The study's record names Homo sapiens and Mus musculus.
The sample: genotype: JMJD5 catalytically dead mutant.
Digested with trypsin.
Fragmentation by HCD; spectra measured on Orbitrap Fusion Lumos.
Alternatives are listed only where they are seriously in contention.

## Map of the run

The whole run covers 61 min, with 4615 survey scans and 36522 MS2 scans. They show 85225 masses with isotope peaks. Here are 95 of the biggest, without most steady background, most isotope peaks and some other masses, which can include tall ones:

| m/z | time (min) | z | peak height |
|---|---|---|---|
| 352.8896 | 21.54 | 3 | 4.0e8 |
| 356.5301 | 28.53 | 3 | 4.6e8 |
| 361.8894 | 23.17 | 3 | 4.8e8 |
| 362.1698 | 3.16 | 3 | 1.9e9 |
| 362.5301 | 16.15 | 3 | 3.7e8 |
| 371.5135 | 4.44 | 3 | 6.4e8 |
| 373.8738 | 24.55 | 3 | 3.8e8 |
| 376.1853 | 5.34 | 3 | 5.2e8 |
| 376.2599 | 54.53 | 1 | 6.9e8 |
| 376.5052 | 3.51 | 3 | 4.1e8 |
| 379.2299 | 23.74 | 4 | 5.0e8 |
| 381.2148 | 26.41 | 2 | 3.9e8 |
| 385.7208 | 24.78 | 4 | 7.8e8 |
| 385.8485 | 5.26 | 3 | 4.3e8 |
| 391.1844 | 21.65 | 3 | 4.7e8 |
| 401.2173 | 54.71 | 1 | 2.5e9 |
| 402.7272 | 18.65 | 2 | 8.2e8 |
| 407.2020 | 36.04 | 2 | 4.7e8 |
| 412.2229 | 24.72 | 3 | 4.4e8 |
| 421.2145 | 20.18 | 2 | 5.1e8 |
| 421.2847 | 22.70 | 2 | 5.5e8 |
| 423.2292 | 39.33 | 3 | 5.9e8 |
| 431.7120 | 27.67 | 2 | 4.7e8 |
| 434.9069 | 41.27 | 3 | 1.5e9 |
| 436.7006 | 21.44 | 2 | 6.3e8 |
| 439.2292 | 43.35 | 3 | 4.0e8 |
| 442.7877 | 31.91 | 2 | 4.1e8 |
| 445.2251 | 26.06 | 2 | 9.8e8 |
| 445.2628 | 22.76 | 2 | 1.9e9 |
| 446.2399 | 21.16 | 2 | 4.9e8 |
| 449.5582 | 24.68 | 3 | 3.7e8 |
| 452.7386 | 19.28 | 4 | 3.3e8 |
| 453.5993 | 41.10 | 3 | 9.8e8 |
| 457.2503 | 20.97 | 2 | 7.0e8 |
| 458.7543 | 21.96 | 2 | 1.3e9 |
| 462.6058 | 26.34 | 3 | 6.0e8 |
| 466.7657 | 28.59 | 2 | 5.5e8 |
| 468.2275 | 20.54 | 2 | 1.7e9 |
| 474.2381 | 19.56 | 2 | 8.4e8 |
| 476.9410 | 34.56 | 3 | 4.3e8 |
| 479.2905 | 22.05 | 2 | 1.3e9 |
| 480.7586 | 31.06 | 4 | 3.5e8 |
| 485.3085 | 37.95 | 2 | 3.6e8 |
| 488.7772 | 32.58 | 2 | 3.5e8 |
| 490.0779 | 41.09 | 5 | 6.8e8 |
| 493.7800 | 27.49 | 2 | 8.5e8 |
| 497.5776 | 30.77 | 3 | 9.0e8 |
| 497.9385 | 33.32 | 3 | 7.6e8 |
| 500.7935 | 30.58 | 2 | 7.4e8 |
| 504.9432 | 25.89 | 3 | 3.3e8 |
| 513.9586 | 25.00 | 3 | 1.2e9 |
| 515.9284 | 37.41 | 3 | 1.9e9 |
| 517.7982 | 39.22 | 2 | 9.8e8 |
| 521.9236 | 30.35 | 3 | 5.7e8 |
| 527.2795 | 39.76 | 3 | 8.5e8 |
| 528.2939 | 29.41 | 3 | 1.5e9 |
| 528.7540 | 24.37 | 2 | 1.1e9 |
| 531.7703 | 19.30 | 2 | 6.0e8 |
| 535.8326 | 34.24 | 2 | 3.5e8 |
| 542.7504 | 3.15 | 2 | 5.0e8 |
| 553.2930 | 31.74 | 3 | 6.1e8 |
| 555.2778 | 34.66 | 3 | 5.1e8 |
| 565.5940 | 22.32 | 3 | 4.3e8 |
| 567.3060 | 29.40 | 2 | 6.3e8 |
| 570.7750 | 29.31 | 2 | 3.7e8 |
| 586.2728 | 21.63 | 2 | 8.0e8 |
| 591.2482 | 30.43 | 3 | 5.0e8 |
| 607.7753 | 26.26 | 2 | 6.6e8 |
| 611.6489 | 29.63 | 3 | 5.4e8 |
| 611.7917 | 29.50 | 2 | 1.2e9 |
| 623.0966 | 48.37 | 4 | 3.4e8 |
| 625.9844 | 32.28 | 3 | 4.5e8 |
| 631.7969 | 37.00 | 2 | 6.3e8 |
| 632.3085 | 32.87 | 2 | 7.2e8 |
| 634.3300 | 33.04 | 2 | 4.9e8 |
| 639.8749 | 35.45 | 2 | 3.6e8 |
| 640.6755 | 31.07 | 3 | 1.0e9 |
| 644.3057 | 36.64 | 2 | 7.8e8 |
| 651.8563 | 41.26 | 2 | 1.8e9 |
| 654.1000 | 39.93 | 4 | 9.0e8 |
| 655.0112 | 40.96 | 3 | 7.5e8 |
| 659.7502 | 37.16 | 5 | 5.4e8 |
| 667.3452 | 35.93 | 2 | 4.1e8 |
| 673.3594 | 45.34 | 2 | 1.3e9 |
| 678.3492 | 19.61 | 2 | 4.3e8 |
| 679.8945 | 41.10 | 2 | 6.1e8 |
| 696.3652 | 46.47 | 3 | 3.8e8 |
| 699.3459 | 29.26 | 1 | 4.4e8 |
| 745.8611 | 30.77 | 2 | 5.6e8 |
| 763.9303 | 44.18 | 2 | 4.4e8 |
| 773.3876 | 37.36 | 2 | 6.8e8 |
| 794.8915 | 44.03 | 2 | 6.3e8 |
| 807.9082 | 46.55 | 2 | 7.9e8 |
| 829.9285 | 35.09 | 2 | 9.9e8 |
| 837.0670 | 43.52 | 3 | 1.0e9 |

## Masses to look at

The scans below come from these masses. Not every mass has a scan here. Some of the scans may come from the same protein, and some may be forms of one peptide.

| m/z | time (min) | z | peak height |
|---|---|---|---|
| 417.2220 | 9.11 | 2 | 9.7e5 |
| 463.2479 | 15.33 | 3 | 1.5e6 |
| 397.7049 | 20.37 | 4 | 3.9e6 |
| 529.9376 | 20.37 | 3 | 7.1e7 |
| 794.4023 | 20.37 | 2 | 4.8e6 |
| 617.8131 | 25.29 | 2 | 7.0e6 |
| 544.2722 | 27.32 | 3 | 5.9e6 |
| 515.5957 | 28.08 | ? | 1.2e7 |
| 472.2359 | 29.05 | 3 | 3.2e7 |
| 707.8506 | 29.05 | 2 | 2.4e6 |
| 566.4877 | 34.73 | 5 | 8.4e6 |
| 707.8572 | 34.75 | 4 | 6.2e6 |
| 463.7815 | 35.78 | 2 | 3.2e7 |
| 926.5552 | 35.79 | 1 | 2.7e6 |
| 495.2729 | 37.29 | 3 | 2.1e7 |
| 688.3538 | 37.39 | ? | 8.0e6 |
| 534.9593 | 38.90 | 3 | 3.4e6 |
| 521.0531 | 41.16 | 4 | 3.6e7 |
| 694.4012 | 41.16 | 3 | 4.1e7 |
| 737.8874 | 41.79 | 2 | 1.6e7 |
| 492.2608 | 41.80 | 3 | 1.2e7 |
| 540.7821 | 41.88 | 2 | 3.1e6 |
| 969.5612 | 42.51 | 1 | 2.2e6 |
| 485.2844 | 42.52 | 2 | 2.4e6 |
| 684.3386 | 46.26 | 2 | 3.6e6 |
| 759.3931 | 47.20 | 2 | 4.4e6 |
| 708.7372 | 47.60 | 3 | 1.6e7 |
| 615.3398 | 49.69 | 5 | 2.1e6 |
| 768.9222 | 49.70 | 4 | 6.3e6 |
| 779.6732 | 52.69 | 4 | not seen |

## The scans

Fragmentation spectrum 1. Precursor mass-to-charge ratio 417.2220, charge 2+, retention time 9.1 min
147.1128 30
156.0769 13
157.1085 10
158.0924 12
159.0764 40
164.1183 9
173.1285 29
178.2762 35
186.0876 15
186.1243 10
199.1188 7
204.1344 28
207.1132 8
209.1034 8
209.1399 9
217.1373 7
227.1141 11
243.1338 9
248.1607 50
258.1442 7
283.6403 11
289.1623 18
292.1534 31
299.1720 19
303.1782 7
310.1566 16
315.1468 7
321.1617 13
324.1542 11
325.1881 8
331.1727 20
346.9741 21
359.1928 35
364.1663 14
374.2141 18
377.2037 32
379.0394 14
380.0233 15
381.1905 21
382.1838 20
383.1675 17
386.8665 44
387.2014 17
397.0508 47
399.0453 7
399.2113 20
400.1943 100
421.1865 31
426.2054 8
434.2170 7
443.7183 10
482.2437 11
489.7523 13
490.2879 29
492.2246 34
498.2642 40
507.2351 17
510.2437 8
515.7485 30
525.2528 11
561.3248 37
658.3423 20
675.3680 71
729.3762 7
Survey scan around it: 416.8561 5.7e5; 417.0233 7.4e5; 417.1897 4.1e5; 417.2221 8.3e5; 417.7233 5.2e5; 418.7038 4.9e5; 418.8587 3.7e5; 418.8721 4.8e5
Top candidate: SANAIETK
Estimated confidence: 0.99
Peak identities: 147.1128 = y1, 248.1607 = y2, 377.2037 = y3, 490.2879 = y4, 561.3248 = y5, 675.3680 = y6, 159.0764 = b2, 359.1928 = y3-H2O, 658.3423 = y6-NH3, 729.3762 = y7-NH3, 299.1720 = internal-NAI

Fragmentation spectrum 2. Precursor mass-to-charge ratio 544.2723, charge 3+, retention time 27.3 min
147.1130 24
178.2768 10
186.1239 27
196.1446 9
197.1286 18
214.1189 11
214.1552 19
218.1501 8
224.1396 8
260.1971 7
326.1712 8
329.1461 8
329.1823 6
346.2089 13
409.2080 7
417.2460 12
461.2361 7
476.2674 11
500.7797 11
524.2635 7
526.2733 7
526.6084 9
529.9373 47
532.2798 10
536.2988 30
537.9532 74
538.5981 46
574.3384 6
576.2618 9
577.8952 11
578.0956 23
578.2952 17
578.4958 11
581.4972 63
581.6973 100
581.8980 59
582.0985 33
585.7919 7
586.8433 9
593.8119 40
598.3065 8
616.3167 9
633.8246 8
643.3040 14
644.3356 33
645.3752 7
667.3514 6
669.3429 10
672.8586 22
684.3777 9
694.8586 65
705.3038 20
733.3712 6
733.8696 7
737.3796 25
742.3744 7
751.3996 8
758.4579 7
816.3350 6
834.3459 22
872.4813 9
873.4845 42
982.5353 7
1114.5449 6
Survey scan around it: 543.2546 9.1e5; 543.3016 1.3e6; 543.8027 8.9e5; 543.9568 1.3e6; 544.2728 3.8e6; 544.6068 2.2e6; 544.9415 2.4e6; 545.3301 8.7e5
Top candidate: [+43.0058]-NEIRKLEEDDQAK
Estimated confidence: 0.80
Peak identities: 147.1130 = y1, 218.1501 = y2, 346.2089 = y3, 461.2361 = y4, 576.2618 = y5, 705.3038 = y6, 834.3459 = y7, 616.3167 = y10(2+), 672.8586 = y11(2+), 737.3796 = y12(2+), 684.3777 = b5, 585.7919 = b9(2+), 643.3040 = b10(2+), 329.1823 = y3-NH3, 816.3350 = y7-H2O, 667.3514 = b5-NH3, 538.5981 = p-NH3(3+)

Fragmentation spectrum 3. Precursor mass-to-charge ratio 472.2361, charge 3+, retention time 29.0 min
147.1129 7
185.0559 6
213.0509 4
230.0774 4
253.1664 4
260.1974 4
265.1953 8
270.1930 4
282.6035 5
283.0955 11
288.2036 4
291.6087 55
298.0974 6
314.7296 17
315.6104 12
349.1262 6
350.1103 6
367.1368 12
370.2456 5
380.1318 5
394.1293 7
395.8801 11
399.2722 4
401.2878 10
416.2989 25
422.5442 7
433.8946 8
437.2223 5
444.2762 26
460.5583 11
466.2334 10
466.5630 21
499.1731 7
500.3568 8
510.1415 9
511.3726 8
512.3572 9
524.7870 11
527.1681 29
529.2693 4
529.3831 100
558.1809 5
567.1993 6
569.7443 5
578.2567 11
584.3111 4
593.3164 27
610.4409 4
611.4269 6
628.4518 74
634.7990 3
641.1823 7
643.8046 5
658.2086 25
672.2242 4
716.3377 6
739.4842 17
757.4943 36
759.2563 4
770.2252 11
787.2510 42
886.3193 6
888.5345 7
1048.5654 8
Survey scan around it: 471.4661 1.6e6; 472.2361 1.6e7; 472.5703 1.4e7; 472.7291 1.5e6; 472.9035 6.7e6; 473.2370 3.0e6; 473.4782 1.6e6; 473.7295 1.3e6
Top candidate: DNHC[+57.0215]MEVIRLK
Estimated confidence: 0.99
Peak identities: 147.1129 = y1, 260.1974 = y2, 416.2989 = y3, 529.3831 = y4, 265.1953 = y4(2+), 628.4518 = y5, 314.7296 = y5(2+), 757.4943 = y6, 888.5345 = y7, 1048.5654 = y8, 524.7870 = y8(2+), 593.3164 = y9(2+), 395.8801 = y9(3+), 433.8946 = y10(3+), 230.0774 = b2, 367.1368 = b3, 527.1681 = b4, 658.2086 = b5, 787.2510 = b6, 394.1293 = b6(2+), 886.3193 = b7, 578.2567 = b9(2+), 634.7990 = b10(2+), 399.2722 = y3-NH3, 511.3726 = y4-H2O, 512.3572 = y4-NH3, 611.4269 = y5-NH3, 739.4842 = y6-H2O, 370.2456 = y6-H2O(2+), 584.3111 = y9-H2O(2+), 213.0509 = b2-NH3, 349.1262 = b3-H2O, 350.1103 = b3-NH3, 510.1415 = b4-NH3, 641.1823 = b5-NH3, 770.2252 = b6-NH3, 569.7443 = b9-NH3(2+), 499.1731 = a4, 759.2563 = a6, 466.2334 = p-H2O(3+), 466.5630 = p-NH3(3+), 270.1930 = internal-IR, 298.0974 = internal-HC[+57.0215], 558.1809 = internal-HC[+57.0215]ME

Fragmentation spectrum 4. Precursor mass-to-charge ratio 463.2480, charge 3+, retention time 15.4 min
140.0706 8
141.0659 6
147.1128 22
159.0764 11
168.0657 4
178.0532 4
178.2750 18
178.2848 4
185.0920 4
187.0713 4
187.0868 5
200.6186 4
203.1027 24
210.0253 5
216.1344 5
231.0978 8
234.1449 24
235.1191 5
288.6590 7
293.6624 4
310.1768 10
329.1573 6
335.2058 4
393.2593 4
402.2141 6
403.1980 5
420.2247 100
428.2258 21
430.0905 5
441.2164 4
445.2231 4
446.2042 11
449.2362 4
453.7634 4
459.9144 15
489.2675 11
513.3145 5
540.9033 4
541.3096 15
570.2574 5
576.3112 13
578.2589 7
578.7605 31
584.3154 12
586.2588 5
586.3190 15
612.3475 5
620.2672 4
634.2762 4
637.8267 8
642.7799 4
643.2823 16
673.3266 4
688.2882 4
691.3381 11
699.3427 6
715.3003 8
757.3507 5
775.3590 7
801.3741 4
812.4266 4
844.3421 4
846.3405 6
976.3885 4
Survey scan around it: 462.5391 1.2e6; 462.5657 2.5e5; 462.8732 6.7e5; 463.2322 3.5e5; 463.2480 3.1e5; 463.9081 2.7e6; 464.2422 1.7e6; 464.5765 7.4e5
Top candidate: IERANLDGSERK
Estimated confidence: 0.90
Peak identities: 147.1128 = y1, 576.3112 = y5, 288.6590 = y5(2+), 691.3381 = y6, 637.8267 = y11(2+), 584.3154 = b5, 812.4266 = b7, 673.3266 = y6-H2O

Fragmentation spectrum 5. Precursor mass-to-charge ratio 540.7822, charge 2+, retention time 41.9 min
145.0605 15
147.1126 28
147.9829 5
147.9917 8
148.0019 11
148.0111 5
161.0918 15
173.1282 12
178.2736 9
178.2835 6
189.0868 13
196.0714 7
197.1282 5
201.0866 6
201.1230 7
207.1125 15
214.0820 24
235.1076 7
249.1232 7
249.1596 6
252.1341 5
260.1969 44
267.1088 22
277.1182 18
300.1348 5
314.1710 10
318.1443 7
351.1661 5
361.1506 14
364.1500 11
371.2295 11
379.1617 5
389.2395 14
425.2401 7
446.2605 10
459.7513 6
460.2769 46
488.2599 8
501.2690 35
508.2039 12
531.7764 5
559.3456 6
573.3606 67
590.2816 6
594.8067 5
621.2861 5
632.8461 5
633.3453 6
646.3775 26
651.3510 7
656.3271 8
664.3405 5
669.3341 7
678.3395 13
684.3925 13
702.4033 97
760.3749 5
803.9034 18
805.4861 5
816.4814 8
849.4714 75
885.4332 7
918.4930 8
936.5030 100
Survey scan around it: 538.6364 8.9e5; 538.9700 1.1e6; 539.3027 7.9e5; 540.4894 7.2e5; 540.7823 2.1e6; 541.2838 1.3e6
Top candidate: [+43.0058]-TSFEIAELK
Estimated confidence: 0.90
Peak identities: 147.1126 = y1, 260.1969 = y2, 389.2395 = y3, 460.2769 = y4, 573.3606 = y5, 702.4033 = y6, 849.4714 = y7, 425.2401 = y7(2+), 936.5030 = y8, 145.0605 = b1, 379.1617 = b3, 508.2039 = b4, 621.2861 = b5, 371.2295 = y3-H2O, 684.3925 = y6-H2O, 918.4930 = y8-H2O, 459.7513 = y8-H2O(2+), 214.0820 = b2-H2O, 361.1506 = b3-H2O, 351.1661 = a3, 531.7764 = p-H2O(2+), 201.0866 = internal-AE, 207.1125 = internal-SF-CO, 235.1076 = internal-SF, 249.1232 = internal-FE-CO, 277.1182 = internal-FE, 314.1710 = internal-EIA, 364.1500 = internal-SFE

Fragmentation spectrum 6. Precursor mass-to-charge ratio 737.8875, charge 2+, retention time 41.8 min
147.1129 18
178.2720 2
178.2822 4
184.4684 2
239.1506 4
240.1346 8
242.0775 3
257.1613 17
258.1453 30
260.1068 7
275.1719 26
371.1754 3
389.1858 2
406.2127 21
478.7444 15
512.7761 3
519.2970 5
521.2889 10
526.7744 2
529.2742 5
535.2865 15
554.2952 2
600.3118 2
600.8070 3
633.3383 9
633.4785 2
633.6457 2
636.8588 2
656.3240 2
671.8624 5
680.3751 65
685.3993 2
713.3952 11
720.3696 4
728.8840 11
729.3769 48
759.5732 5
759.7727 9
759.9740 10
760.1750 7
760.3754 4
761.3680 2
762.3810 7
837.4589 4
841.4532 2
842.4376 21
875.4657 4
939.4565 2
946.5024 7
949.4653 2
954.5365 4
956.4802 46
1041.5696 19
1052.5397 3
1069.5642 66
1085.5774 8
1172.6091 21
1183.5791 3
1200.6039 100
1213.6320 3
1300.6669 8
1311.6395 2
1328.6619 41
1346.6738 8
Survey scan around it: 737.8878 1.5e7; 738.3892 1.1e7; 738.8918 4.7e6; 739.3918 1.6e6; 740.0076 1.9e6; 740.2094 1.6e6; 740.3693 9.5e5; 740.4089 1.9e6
Top candidate: DSGLRAIENLMQK
Estimated confidence: 0.99
Peak identities: 147.1129 = y1, 275.1719 = y2, 406.2127 = y3, 519.2970 = y4, 633.3383 = y5, 762.3810 = y6, 875.4657 = y7, 946.5024 = y8, 636.8588 = y11(2+), 680.3751 = y12(2+), 529.2742 = b5, 600.3118 = b6, 713.3952 = b7, 842.4376 = b8, 956.4802 = b9, 478.7444 = b9(2+), 1069.5642 = b10, 535.2865 = b10(2+), 1200.6039 = b11, 600.8070 = b11(2+), 1328.6619 = b12, 257.1613 = y2-H2O, 258.1453 = y2-NH3, 389.1858 = y3-NH3, 1085.5774 = y9-NH3, 671.8624 = y12-NH3(2+), 242.0775 = b3-H2O, 939.4565 = b9-NH3, 1052.5397 = b10-NH3, 526.7744 = b10-NH3(2+), 1183.5791 = b11-NH3, 1311.6395 = b12-NH3, 656.3240 = b12-NH3(2+), 685.3993 = a7, 1041.5696 = a10, 1172.6091 = a11, 1300.6669 = a12, 728.8840 = p-H2O(2+), 729.3769 = p-NH3(2+), 260.1068 = internal-MQ

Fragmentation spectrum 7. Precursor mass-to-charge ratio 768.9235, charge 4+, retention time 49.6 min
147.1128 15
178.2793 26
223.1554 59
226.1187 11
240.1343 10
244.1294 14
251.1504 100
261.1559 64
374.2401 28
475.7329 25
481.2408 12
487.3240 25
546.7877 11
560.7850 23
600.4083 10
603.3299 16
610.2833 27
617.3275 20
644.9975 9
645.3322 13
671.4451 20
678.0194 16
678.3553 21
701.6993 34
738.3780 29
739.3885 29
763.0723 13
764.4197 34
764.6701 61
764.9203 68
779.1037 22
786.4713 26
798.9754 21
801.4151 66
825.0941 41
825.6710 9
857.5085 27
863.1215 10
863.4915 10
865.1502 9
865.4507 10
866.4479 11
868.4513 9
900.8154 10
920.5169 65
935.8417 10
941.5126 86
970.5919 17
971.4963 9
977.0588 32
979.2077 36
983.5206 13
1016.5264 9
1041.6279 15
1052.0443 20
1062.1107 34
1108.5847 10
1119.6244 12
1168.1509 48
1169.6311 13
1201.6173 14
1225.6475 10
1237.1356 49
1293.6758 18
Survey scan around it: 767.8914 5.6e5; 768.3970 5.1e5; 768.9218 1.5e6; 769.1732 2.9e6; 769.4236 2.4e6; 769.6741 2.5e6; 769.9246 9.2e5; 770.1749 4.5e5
Top candidate: HLTEEKPDGLINEATRQVALADAILINK
Estimated confidence: 0.99
Peak identities: 147.1128 = y1, 261.1559 = y2, 374.2401 = y3, 487.3240 = y4, 600.4083 = y5, 671.4451 = y6, 786.4713 = y7, 857.5085 = y8, 970.5919 = y9, 1041.6279 = y10, 798.9754 = y15(2+), 863.4915 = y16(2+), 920.5169 = y17(2+), 977.0588 = y18(2+), 1062.1107 = y20(2+), 1119.6244 = y21(2+), 1168.1509 = y22(2+), 779.1037 = y22(3+), 941.5126 = y26(3+), 979.2077 = y27(3+), 251.1504 = b2, 481.2408 = b4, 610.2833 = b5, 738.3780 = b6, 475.7329 = b8(2+), 560.7850 = b10(2+), 617.3275 = b11(2+), 644.9975 = b17(3+), 1016.5264 = b18(2+), 678.0194 = b18(3+), 1052.0443 = b19(2+), 701.6993 = b19(3+), 1108.5847 = b20(2+), 739.3885 = b20(3+), 763.0723 = b21(3+), 1201.6173 = b22(2+), 801.4151 = b22(3+), 1237.1356 = b23(2+), 825.0941 = b23(3+), 1293.6758 = b24(2+), 244.1294 = y2-NH3, 223.1554 = a2, 764.4197 = p-H2O(4+), 764.6701 = p-NH3(4+), 645.3322 = b17(3+) iso1, 678.3553 = b18(3+) iso1, 764.9203 = p-NH3(4+) iso1

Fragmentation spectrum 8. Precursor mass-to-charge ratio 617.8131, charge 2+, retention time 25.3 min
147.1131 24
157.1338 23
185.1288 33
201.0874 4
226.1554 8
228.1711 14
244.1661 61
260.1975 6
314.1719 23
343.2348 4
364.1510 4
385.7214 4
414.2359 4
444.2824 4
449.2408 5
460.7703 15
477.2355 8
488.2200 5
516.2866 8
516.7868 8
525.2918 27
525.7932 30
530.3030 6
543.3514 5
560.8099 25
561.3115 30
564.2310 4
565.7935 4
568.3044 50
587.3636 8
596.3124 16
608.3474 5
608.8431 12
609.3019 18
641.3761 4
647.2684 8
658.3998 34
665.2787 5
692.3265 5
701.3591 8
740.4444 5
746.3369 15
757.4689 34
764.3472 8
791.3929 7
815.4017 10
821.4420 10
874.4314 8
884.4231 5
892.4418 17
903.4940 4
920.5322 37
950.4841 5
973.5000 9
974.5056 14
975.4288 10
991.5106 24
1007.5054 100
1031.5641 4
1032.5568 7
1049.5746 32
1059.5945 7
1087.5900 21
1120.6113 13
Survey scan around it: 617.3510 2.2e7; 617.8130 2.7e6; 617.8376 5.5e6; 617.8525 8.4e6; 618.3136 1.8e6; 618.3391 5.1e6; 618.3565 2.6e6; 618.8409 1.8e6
Top candidate: [+43.0058]-ASRETINC[+57.0215]LK
Estimated confidence: 0.25
Peak identities: 147.1131 = y1, 260.1975 = y2, 701.3591 = b6, 815.4017 = b7, 975.4288 = b8, 488.2200 = b8(2+), 609.3019 = p-NH3(2+)

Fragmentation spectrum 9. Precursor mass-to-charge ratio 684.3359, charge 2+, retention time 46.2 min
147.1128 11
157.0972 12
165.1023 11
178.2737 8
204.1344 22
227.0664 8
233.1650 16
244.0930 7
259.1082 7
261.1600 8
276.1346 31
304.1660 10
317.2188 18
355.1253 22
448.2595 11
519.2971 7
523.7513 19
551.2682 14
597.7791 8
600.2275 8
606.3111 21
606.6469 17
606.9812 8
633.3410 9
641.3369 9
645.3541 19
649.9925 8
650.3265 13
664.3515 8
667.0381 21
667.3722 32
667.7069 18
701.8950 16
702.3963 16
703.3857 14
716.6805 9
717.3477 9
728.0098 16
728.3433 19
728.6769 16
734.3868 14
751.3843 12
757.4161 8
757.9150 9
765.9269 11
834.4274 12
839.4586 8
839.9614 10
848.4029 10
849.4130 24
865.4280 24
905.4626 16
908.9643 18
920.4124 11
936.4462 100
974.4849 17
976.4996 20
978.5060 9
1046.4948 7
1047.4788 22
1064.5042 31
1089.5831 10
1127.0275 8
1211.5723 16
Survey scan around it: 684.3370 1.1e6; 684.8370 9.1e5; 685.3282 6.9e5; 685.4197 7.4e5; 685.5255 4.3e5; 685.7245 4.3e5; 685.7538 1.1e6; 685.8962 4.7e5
Top candidate: [+43.0058]-LFQSDTNAMLGK
Estimated confidence: 0.85
Peak identities: 147.1128 = y1, 204.1344 = y2, 317.2188 = y3, 448.2595 = y4, 519.2971 = y5, 633.3410 = y6, 734.3868 = y7, 849.4130 = y8, 936.4462 = y9, 1064.5042 = y10, 1211.5723 = y11, 157.0972 = b1, 304.1660 = b2, 920.4124 = b8, 1046.4948 = y10-H2O, 1047.4788 = y10-NH3, 523.7513 = y10-H2O(2+), 597.7791 = y11-NH3(2+)

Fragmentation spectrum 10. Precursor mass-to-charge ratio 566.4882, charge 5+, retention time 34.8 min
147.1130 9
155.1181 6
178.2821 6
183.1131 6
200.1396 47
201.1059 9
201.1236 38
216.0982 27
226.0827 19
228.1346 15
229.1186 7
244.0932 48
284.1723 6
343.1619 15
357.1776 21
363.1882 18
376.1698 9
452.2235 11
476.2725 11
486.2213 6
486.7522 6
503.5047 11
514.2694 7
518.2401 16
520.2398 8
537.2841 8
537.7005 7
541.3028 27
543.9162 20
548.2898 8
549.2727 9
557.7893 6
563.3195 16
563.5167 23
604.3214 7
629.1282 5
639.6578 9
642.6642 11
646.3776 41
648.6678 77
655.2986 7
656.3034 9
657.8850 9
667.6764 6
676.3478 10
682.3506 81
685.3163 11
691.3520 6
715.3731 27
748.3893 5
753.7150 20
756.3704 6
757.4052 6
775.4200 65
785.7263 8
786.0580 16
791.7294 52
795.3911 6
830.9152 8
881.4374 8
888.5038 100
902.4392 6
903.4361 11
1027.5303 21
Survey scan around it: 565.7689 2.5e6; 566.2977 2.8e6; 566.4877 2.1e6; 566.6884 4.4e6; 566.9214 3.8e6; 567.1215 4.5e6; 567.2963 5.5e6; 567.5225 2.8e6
Top candidate: NIDINDVTPNC[+57.0215]RVALRNDSYTLHK
Estimated confidence: 0.90
Peak identities: 147.1130 = y1, 284.1723 = y2, 648.6678 = y16(3+), 682.3506 = y17(3+), 715.3731 = y18(3+), 753.7150 = y19(3+), 791.7294 = y20(3+), 228.1346 = b2, 343.1619 = b3, 685.3163 = b6, 756.3704 = b13(2+), 200.1396 = a2
Apparently also in the isolation window: NELEGLISEK [z=2] - 244.0932 = b2, 357.1776 = b3, 363.1882 = y3, 476.2725 = y4, 486.2213 = b4, 646.3776 = y6, 775.4200 = y7, 888.5038 = y8

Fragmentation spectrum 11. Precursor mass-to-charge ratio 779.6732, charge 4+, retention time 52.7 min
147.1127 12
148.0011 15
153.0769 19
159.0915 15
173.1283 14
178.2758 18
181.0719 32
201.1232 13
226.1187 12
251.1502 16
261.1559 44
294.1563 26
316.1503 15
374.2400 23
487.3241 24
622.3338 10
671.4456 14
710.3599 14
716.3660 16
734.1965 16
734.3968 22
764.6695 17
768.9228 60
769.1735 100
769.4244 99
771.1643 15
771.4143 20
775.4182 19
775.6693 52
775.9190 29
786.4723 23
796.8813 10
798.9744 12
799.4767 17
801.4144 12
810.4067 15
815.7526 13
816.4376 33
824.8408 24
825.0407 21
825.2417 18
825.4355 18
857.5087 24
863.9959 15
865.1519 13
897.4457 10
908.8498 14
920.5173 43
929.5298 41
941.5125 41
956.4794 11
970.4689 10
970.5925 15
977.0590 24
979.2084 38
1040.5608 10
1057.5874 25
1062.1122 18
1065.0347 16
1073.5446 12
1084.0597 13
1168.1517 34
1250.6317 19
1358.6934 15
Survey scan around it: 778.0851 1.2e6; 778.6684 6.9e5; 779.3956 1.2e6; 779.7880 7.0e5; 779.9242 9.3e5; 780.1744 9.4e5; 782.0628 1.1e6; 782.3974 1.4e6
Compared with scan 7, this peptide measures about 43.00 Da heavier. Recurring here: scan 7's y9, y15(2+), y17(2+), y18(2+), y20(2+), y22(2+), y26(3+) and y27(3+). Shifted by that mass, divided by the ion's charge: that scan's b2 to 294.1563, b19(2+) to 1073.5446, b22(3+) to 815.7526.
Top candidate: [+43.0058]-HLTEEKPDGLINEATRQVALADAILINK
Estimated confidence: 0.70
Peak identities: 147.1127 = y1, 261.1559 = y2, 374.2400 = y3, 487.3241 = y4, 671.4456 = y6, 786.4723 = y7, 857.5087 = y8, 970.5925 = y9, 798.9744 = y15(2+), 920.5173 = y17(2+), 977.0590 = y18(2+), 1062.1122 = y20(2+), 1168.1517 = y22(2+), 941.5125 = y26(3+), 979.2084 = y27(3+), 181.0719 = b1, 294.1563 = b2, 1073.5446 = b19(2+), 815.7526 = b22(3+), 1065.0347 = b19-NH3(2+), 153.0769 = a1, 775.4182 = p-NH3(4+), 775.6693 = p-NH3(4+) iso1, 775.9190 = p-NH3(4+) iso2, 799.4767 = y15(2+) iso1

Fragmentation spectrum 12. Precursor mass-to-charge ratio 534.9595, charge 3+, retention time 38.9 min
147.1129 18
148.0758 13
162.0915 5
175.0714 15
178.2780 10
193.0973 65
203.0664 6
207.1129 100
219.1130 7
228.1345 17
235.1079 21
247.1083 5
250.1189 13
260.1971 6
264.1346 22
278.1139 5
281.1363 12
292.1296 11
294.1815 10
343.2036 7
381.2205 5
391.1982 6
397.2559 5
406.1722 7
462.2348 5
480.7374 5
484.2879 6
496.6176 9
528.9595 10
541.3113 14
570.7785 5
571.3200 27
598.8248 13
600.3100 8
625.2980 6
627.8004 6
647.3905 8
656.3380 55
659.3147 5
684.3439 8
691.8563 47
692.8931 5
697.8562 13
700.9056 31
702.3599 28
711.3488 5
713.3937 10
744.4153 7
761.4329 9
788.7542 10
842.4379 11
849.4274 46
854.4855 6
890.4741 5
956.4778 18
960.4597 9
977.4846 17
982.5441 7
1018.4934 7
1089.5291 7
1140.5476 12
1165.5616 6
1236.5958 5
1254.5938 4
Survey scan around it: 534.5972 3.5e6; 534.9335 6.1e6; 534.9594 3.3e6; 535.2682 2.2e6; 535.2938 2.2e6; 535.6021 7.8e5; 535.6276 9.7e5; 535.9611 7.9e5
Relative to scan 6, this peptide measures about 128.10 Da heavier. Recurring here: that scan's b6, b7, b8, b9 and y1. Shifted by that mass, divided by the ion's charge: that scan's y4 to 647.3905 (y5 here), y5 to 761.4329 (y6 here), y6 to 890.4741 (y7 here), y11(2+) to 700.9056 (y12(2+) here), y12(2+) to 744.4153 (y13(2+) here).
Top candidate: DSGLRAIENLMQKK
Estimated confidence: 0.99
Peak identities: 147.1129 = y1, 647.3905 = y5, 761.4329 = y6, 381.2205 = y6(2+), 890.4741 = y7, 700.9056 = y12(2+), 744.4153 = y13(2+), 496.6176 = y13(3+), 203.0664 = b2, 600.3100 = b6, 713.3937 = b7, 842.4379 = b8, 956.4778 = b9, 175.0714 = a2, 528.9595 = p-H2O(3+)
Apparently also in the isolation window: SFINYQFMSSHIK [z=3] - 235.1079 = b2, 260.1971 = y2, 397.2559 = y3, 462.2348 = b4, 484.2879 = y4, 571.3200 = y5, 625.2980 = b5, 702.3599 = y6, 849.4274 = y7, 977.4846 = y8, 1140.5476 = y9, 1254.5938 = y10

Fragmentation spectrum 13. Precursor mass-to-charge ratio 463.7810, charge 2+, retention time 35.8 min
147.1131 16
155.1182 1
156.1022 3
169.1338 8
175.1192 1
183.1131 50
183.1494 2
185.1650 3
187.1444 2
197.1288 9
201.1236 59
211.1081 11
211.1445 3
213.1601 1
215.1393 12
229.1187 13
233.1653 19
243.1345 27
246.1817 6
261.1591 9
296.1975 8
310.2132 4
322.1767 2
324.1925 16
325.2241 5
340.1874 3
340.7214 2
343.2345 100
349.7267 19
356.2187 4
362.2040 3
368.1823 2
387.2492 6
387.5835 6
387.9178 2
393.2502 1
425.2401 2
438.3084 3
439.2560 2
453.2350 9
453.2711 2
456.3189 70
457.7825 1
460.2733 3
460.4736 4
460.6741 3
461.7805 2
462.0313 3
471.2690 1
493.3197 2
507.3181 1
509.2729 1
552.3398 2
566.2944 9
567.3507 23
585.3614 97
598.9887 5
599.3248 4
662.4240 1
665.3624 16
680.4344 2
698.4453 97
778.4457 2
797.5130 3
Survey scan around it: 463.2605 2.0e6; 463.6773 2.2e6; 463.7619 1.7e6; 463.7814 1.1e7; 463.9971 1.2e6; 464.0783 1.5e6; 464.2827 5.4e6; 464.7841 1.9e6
Top candidate: EVIELPVK
Estimated confidence: 0.99
Peak identities: 147.1131 = y1, 246.1817 = y2, 343.2345 = y3, 456.3189 = y4, 585.3614 = y5, 698.4453 = y6, 349.7267 = y6(2+), 797.5130 = y7, 229.1187 = b2, 325.2241 = y3-H2O, 438.3084 = y4-H2O, 567.3507 = y5-H2O, 680.4344 = y6-H2O, 340.7214 = y6-H2O(2+), 211.1081 = b2-H2O, 324.1925 = b3-H2O, 453.2350 = b4-H2O, 201.1236 = a2, 169.1338 = internal-PV-CO, 183.1494 = internal-LP-CO, 185.1650 = internal-VI-CO, 197.1288 = internal-PV, 211.1445 = internal-LP, 213.1601 = internal-VI, 215.1393 = internal-IE-CO, 243.1345 = internal-IE, 310.2132 = internal-LPV, 322.1767 = internal-ELP-H2O, 340.1874 = internal-ELP, 356.2187 = internal-IEL, 439.2560 = internal-ELPV, 453.2711 = internal-IELP
Apparently also in the isolation window: FLVGFTNK [z=2] - 261.1591 = b2, 362.2040 = y3, 509.2729 = y4, 566.2944 = y5, 665.3624 = b6, 778.4457 = y7

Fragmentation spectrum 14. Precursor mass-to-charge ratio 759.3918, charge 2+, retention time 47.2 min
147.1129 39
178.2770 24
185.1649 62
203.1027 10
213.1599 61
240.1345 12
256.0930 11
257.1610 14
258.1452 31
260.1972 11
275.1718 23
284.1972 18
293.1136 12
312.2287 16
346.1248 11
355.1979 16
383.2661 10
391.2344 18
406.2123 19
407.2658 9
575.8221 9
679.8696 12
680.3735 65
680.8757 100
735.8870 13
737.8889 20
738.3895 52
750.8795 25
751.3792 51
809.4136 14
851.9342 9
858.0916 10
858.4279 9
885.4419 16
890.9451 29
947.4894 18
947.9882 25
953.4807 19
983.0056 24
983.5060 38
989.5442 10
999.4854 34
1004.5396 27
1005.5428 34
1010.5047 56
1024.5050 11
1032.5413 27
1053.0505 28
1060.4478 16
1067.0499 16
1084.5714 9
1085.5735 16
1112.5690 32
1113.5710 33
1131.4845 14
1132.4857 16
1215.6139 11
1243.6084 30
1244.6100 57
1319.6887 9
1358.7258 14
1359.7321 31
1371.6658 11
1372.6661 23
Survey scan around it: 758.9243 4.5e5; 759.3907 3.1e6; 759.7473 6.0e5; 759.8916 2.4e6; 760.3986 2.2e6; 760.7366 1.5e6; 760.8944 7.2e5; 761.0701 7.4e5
Against scan 6, this peptide measures about 43.01 Da heavier. The peaks in common include that scan's y1, y2, y3 and y12(2+). Shifted by that mass: that scan's b8 to 885.4419, b9 to 999.4854, b10 to 1112.5690, b11 to 1243.6084, b12 to 1371.6658.
Top candidate: [+43.0058]-DSGLRAIENLMQK
Estimated confidence: 0.80
Peak identities: 147.1129 = y1, 275.1718 = y2, 406.2123 = y3, 1359.7321 = y12, 680.3735 = y12(2+), 885.4419 = b8, 999.4854 = b9, 1112.5690 = b10, 1243.6084 = b11, 1371.6658 = b12, 257.1610 = y2-H2O, 258.1452 = y2-NH3, 1085.5735 = y9-NH3, 738.3895 = b7-H2O, 1084.5714 = a10, 1215.6139 = a11, 750.8795 = p-NH3(2+), 680.8757 = y12(2+) iso1, 1113.5710 = b10 iso1

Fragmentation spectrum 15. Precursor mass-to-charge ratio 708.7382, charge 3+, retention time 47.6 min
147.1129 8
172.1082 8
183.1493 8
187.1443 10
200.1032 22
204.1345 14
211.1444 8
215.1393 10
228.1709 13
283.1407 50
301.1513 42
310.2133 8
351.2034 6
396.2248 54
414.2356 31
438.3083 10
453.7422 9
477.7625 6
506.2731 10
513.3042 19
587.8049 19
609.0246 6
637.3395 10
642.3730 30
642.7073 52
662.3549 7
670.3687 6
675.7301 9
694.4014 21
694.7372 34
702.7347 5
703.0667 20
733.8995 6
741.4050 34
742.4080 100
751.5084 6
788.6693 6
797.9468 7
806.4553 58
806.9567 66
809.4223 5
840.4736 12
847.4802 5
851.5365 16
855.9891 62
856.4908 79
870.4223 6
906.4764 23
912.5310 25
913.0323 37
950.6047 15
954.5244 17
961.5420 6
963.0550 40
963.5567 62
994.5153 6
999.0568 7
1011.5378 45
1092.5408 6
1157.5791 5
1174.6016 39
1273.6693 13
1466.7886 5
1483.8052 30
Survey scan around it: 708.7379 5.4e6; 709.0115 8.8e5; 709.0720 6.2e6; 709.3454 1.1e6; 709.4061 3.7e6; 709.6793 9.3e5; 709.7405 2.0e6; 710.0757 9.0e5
Top candidate: [+43.0058]-GVTIVKPIVYGNVARYFGK
Estimated confidence: 0.85
Peak identities: 147.1129 = y1, 204.1345 = y2, 351.2034 = y3, 670.3687 = y5, 741.4050 = y6, 840.4736 = y7, 954.5244 = y8, 477.7625 = y8(2+), 1011.5378 = y9, 506.2731 = y9(2+), 1174.6016 = y10, 587.8049 = y10(2+), 1273.6693 = y11, 637.3395 = y11(2+), 1483.8052 = y13, 742.4080 = y13(2+), 806.4553 = y14(2+), 855.9891 = y15(2+), 912.5310 = y16(2+), 963.0550 = y17(2+), 642.3730 = y17(3+), 200.1032 = b2, 301.1513 = b3, 414.2356 = b4, 513.3042 = b5, 851.5365 = b8, 950.6047 = b9, 994.5153 = y9-NH3, 1157.5791 = y10-NH3, 1466.7886 = y13-NH3, 733.8995 = y13-NH3(2+), 797.9468 = y14-NH3(2+), 847.4802 = y15-NH3(2+), 283.1407 = b3-H2O, 396.2248 = b4-H2O, 172.1082 = a2, 702.7347 = p-H2O(3+), 703.0667 = p-NH3(3+), 183.1493 = internal-PI-CO, 187.1443 = internal-TI-CO, 211.1444 = internal-PI, 215.1393 = internal-TI, 228.1709 = internal-VK, 310.2133 = internal-PIV, 438.3083 = internal-IVKP, 642.7073 = y17(3+) iso1, 806.9567 = y14(2+) iso1, 856.4908 = y15(2+) iso1, 913.0323 = y16(2+) iso1, 963.5567 = y17(2+) iso1

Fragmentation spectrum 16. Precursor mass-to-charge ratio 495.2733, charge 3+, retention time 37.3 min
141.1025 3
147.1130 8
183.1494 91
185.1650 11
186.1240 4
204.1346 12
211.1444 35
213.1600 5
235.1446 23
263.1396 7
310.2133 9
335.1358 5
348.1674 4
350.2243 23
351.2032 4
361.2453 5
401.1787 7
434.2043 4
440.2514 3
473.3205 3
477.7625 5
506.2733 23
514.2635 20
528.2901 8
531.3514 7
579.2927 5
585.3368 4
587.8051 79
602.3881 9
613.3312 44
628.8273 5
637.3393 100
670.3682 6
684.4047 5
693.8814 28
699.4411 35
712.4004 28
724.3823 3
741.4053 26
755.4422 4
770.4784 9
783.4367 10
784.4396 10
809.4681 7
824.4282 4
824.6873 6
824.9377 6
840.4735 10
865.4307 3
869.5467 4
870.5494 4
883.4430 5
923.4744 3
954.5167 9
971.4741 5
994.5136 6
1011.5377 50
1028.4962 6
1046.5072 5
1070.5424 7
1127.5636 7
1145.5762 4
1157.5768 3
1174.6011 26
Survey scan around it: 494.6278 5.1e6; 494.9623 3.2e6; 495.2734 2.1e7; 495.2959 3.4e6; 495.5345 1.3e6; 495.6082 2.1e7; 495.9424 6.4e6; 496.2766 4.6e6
Relative to scan 15, the neutral mass is about 640.39 Da lighter. The peaks in common include that scan's y7, y8, y8(2+), y9, y9(2+), y10, y10(2+) and y11(2+). Shifted by that mass: scan 15's b8 to 211.1444 (b2 here), b9 to 310.2133 (b3 here).
Top candidate: PIVYGNVARYFGK
Estimated confidence: 0.99
Peak identities: 147.1130 = y1, 204.1346 = y2, 351.2032 = y3, 514.2635 = y4, 670.3682 = y5, 741.4053 = y6, 840.4735 = y7, 954.5167 = y8, 477.7625 = y8(2+), 1011.5377 = y9, 506.2733 = y9(2+), 1174.6011 = y10, 587.8051 = y10(2+), 637.3393 = y11(2+), 693.8814 = y12(2+), 211.1444 = b2, 310.2133 = b3, 186.1240 = y2-H2O, 724.3823 = y6-NH3, 994.5136 = y9-NH3, 1157.5768 = y10-NH3, 579.2927 = y10-NH3(2+), 628.8273 = y11-NH3(2+), 183.1494 = a2, 185.1650 = internal-IV-CO, 213.1600 = internal-IV, 235.1446 = internal-VY-CO, 263.1396 = internal-VY, 335.1358 = internal-YGN, 434.2043 = internal-VYGN

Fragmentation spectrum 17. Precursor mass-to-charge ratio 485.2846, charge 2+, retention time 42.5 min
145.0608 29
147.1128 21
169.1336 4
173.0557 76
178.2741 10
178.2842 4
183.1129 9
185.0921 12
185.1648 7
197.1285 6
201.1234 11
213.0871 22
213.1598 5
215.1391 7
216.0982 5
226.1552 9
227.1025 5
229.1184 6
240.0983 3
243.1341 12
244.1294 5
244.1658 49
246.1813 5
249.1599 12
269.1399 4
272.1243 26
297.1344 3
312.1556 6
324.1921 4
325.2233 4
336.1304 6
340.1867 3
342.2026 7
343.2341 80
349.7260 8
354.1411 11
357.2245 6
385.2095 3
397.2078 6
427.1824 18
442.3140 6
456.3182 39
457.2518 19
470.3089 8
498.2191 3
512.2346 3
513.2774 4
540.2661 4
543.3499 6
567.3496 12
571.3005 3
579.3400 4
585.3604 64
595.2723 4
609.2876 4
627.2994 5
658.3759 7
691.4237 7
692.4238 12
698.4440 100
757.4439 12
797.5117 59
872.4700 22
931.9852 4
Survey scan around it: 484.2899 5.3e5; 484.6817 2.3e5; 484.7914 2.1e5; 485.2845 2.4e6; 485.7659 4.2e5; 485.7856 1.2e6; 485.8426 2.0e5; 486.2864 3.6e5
Compared with scan 13, this peptide measures about 43.01 Da heavier. Shared peaks include scan 13's y1, y2, y3, y4, y5, y6, y6(2+) and y7. Shifted by that mass: scan 13's b2 to 272.1243.
Top candidate: [+43.0058]-EVIELPVK
Estimated confidence: 0.90
Peak identities: 147.1128 = y1, 246.1813 = y2, 343.2341 = y3, 456.3182 = y4, 585.3604 = y5, 698.4440 = y6, 349.7260 = y6(2+), 797.5117 = y7, 173.0557 = b1, 272.1243 = b2, 385.2095 = b3, 325.2233 = y3-H2O, 567.3496 = y5-H2O, 145.0608 = a1, 244.1294 = a2, 169.1336 = internal-PV-CO, 185.1648 = internal-VI-CO, 197.1285 = internal-PV, 213.1598 = internal-VI, 215.1391 = internal-IE-CO, 243.1341 = internal-IE, 324.1921 = internal-VIE-H2O, 340.1867 = internal-ELP, 342.2026 = internal-VIE

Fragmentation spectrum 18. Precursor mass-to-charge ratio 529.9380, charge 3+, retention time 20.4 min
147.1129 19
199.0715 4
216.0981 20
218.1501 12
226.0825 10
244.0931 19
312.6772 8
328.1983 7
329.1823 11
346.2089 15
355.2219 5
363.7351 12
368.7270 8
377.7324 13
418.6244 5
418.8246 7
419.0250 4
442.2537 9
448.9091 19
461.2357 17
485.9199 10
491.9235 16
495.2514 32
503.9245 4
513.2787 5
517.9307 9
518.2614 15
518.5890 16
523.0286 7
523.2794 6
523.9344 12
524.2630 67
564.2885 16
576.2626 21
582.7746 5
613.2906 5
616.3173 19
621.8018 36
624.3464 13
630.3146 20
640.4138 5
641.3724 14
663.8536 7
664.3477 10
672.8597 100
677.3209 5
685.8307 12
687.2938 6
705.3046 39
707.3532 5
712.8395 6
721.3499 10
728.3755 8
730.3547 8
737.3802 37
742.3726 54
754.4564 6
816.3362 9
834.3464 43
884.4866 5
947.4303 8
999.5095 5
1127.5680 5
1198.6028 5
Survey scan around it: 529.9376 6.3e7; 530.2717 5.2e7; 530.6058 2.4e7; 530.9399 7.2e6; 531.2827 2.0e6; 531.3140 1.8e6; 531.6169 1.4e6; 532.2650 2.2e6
Top candidate: NEIRKLEEDDQAK
Estimated confidence: 0.99
Peak identities: 147.1129 = y1, 218.1501 = y2, 346.2089 = y3, 461.2357 = y4, 576.2626 = y5, 705.3046 = y6, 834.3464 = y7, 947.4303 = y8, 616.3173 = y10(2+), 672.8597 = y11(2+), 448.9091 = y11(3+), 737.3802 = y12(2+), 491.9235 = y12(3+), 244.0931 = b2, 513.2787 = b4, 641.3724 = b5, 754.4564 = b6, 377.7324 = b6(2+), 442.2537 = b7(2+), 1127.5680 = b9, 564.2885 = b9(2+), 621.8018 = b10(2+), 685.8307 = b11(2+), 721.3499 = b12(2+), 328.1983 = y3-H2O, 687.2938 = y6-H2O, 816.3362 = y7-H2O, 663.8536 = y11-H2O(2+), 664.3477 = y11-NH3(2+), 728.3755 = y12-H2O(2+), 226.0825 = b2-H2O, 624.3464 = b5-NH3, 312.6772 = b5-NH3(2+), 368.7270 = b6-H2O(2+), 613.2906 = b10-NH3(2+), 677.3209 = b11-NH3(2+), 712.8395 = b12-NH3(2+), 216.0981 = a2, 329.1823 = a3, 523.9344 = p-H2O(3+), 524.2630 = p-NH3(3+)

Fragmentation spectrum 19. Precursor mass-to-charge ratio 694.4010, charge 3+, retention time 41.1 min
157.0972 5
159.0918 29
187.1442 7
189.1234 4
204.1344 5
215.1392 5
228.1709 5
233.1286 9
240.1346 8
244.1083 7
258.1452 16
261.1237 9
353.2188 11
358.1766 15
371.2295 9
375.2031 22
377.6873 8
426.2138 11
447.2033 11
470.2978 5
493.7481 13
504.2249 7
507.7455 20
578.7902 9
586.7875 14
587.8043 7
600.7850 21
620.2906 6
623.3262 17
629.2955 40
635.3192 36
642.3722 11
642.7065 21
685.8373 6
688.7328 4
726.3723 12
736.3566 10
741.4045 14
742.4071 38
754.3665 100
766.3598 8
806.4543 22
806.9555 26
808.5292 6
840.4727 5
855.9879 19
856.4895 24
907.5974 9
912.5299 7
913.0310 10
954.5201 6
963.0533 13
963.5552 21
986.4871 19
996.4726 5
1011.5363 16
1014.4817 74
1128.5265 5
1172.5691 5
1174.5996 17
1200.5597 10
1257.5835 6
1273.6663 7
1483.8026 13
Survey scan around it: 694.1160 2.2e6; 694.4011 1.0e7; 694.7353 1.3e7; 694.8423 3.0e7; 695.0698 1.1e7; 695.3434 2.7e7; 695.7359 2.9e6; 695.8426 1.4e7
Against scan 15, this peptide measures about 43.01 Da lighter. Shared peaks include that scan's y11, y13, y13(2+), y14(2+), y15(2+), y16(2+), y17(2+) and y17(3+). Shifted by that mass: that scan's b2 to 157.0972, b3 to 258.1452, b4 to 371.2295, b5 to 470.2978, b8 to 808.5292.
Top candidate: GVTIVKPIVYGNVARYFGK
Estimated confidence: 0.99
Peak identities: 204.1344 = y2, 741.4045 = y6, 840.4727 = y7, 954.5201 = y8, 1011.5363 = y9, 1174.5996 = y10, 587.8043 = y10(2+), 1273.6663 = y11, 1483.8026 = y13, 742.4071 = y13(2+), 806.4543 = y14(2+), 855.9879 = y15(2+), 912.5299 = y16(2+), 963.0533 = y17(2+), 642.3722 = y17(3+), 157.0972 = b2, 258.1452 = b3, 371.2295 = b4, 470.2978 = b5, 808.5292 = b8, 907.5974 = b9, 240.1346 = b3-H2O, 353.2188 = b4-H2O, 688.7328 = p-NH3(3+), 642.7065 = y17(3+) iso1, 806.9555 = y14(2+) iso1, 856.4895 = y15(2+) iso1, 913.0310 = y16(2+) iso1, 963.5552 = y17(2+) iso1

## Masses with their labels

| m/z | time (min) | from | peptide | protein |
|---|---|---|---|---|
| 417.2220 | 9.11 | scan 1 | SANAIETK | MASTL |
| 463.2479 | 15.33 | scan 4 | IERANLDGSERK | LRP4 |
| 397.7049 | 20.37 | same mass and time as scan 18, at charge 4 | NEIRKLEEDDQAK | YEATS4 |
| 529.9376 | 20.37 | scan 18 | NEIRKLEEDDQAK | YEATS4 |
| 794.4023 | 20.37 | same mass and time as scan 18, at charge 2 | NEIRKLEEDDQAK | YEATS4 |
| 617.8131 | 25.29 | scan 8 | [+43.0058]-ASRETINC[+57.0215]LK (only a guess) | YEATS4, if the peptide is right |
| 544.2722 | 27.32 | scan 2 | [+43.0058]-NEIRKLEEDDQAK (uncertain) | YEATS4, if the peptide is right |
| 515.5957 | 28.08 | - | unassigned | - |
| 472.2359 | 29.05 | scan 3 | DNHC[+57.0215]MEVIRLK | ZNG1A (or a close relative) |
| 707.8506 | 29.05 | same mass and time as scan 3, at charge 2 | DNHC[+57.0215]MEVIRLK | ZNG1A (or a close relative) |
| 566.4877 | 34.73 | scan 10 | NIDINDVTPNC[+57.0215]RVALRNDSYTLHK | PSMC5 |
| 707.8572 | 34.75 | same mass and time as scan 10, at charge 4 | NIDINDVTPNC[+57.0215]RVALRNDSYTLHK | PSMC5 |
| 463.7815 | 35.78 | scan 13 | EVIELPVK | PSMC5 |
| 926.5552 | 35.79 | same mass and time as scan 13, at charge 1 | EVIELPVK | PSMC5 |
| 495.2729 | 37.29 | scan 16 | PIVYGNVARYFGK | YEATS4 |
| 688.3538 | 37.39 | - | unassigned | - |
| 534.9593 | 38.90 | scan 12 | DSGLRAIENLMQKK | ZNG1A (or a close relative) |
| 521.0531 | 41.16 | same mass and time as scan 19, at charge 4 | GVTIVKPIVYGNVARYFGK | YEATS4 |
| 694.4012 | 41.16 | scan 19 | GVTIVKPIVYGNVARYFGK | YEATS4 |
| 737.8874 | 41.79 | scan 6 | DSGLRAIENLMQK | ZNG1A (or a close relative) |
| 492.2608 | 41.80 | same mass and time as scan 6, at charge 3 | DSGLRAIENLMQK | ZNG1A (or a close relative) |
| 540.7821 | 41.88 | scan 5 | [+43.0058]-TSFEIAELK | YEATS4 |
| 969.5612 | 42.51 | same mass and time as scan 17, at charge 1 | [+43.0058]-EVIELPVK | PSMC5 |
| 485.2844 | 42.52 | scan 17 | [+43.0058]-EVIELPVK | PSMC5 |
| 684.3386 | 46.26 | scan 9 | [+43.0058]-LFQSDTNAMLGK | YEATS4 |
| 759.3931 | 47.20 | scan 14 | [+43.0058]-DSGLRAIENLMQK (uncertain) | ZNG1A (or a close relative), if the peptide is right |
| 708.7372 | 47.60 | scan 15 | [+43.0058]-GVTIVKPIVYGNVARYFGK | YEATS4 |
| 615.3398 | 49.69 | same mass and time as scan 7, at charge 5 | HLTEEKPDGLINEATRQVALADAILINK | ZNG1A |
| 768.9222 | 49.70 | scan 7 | HLTEEKPDGLINEATRQVALADAILINK | ZNG1A |
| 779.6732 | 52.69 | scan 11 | [+43.0058]-HLTEEKPDGLINEATRQVALADAILINK (uncertain) | ZNG1A, if the peptide is right |

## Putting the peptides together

- Scans 3, 6, 7 and 12: 4 peptides of Zinc-regulated GTPase metalloprotein activator 1A (ZNG1A, Q9BRT8). These scans cover residues 114-127, 177-204 and 307-317 of its 395 residues. 3 of the peptides could also come from a close relative. Scans 11 and 14 may belong here too.
- Scans 5, 9, 15, 16, 18 and 19: 5 peptides of YEATS domain-containing protein 4 (YEATS4, O95619). These scans cover residues 18-36, 120-131, 190-198 and 213-225 of its 227 residues. Scans 2 and 8 may belong here too.
- Scans 10, 13 and 17: 2 peptides of 26S proteasome regulatory subunit 8 (PSMC5, P62195). These scans cover residues 102-125 and 163-170 of its 406 residues.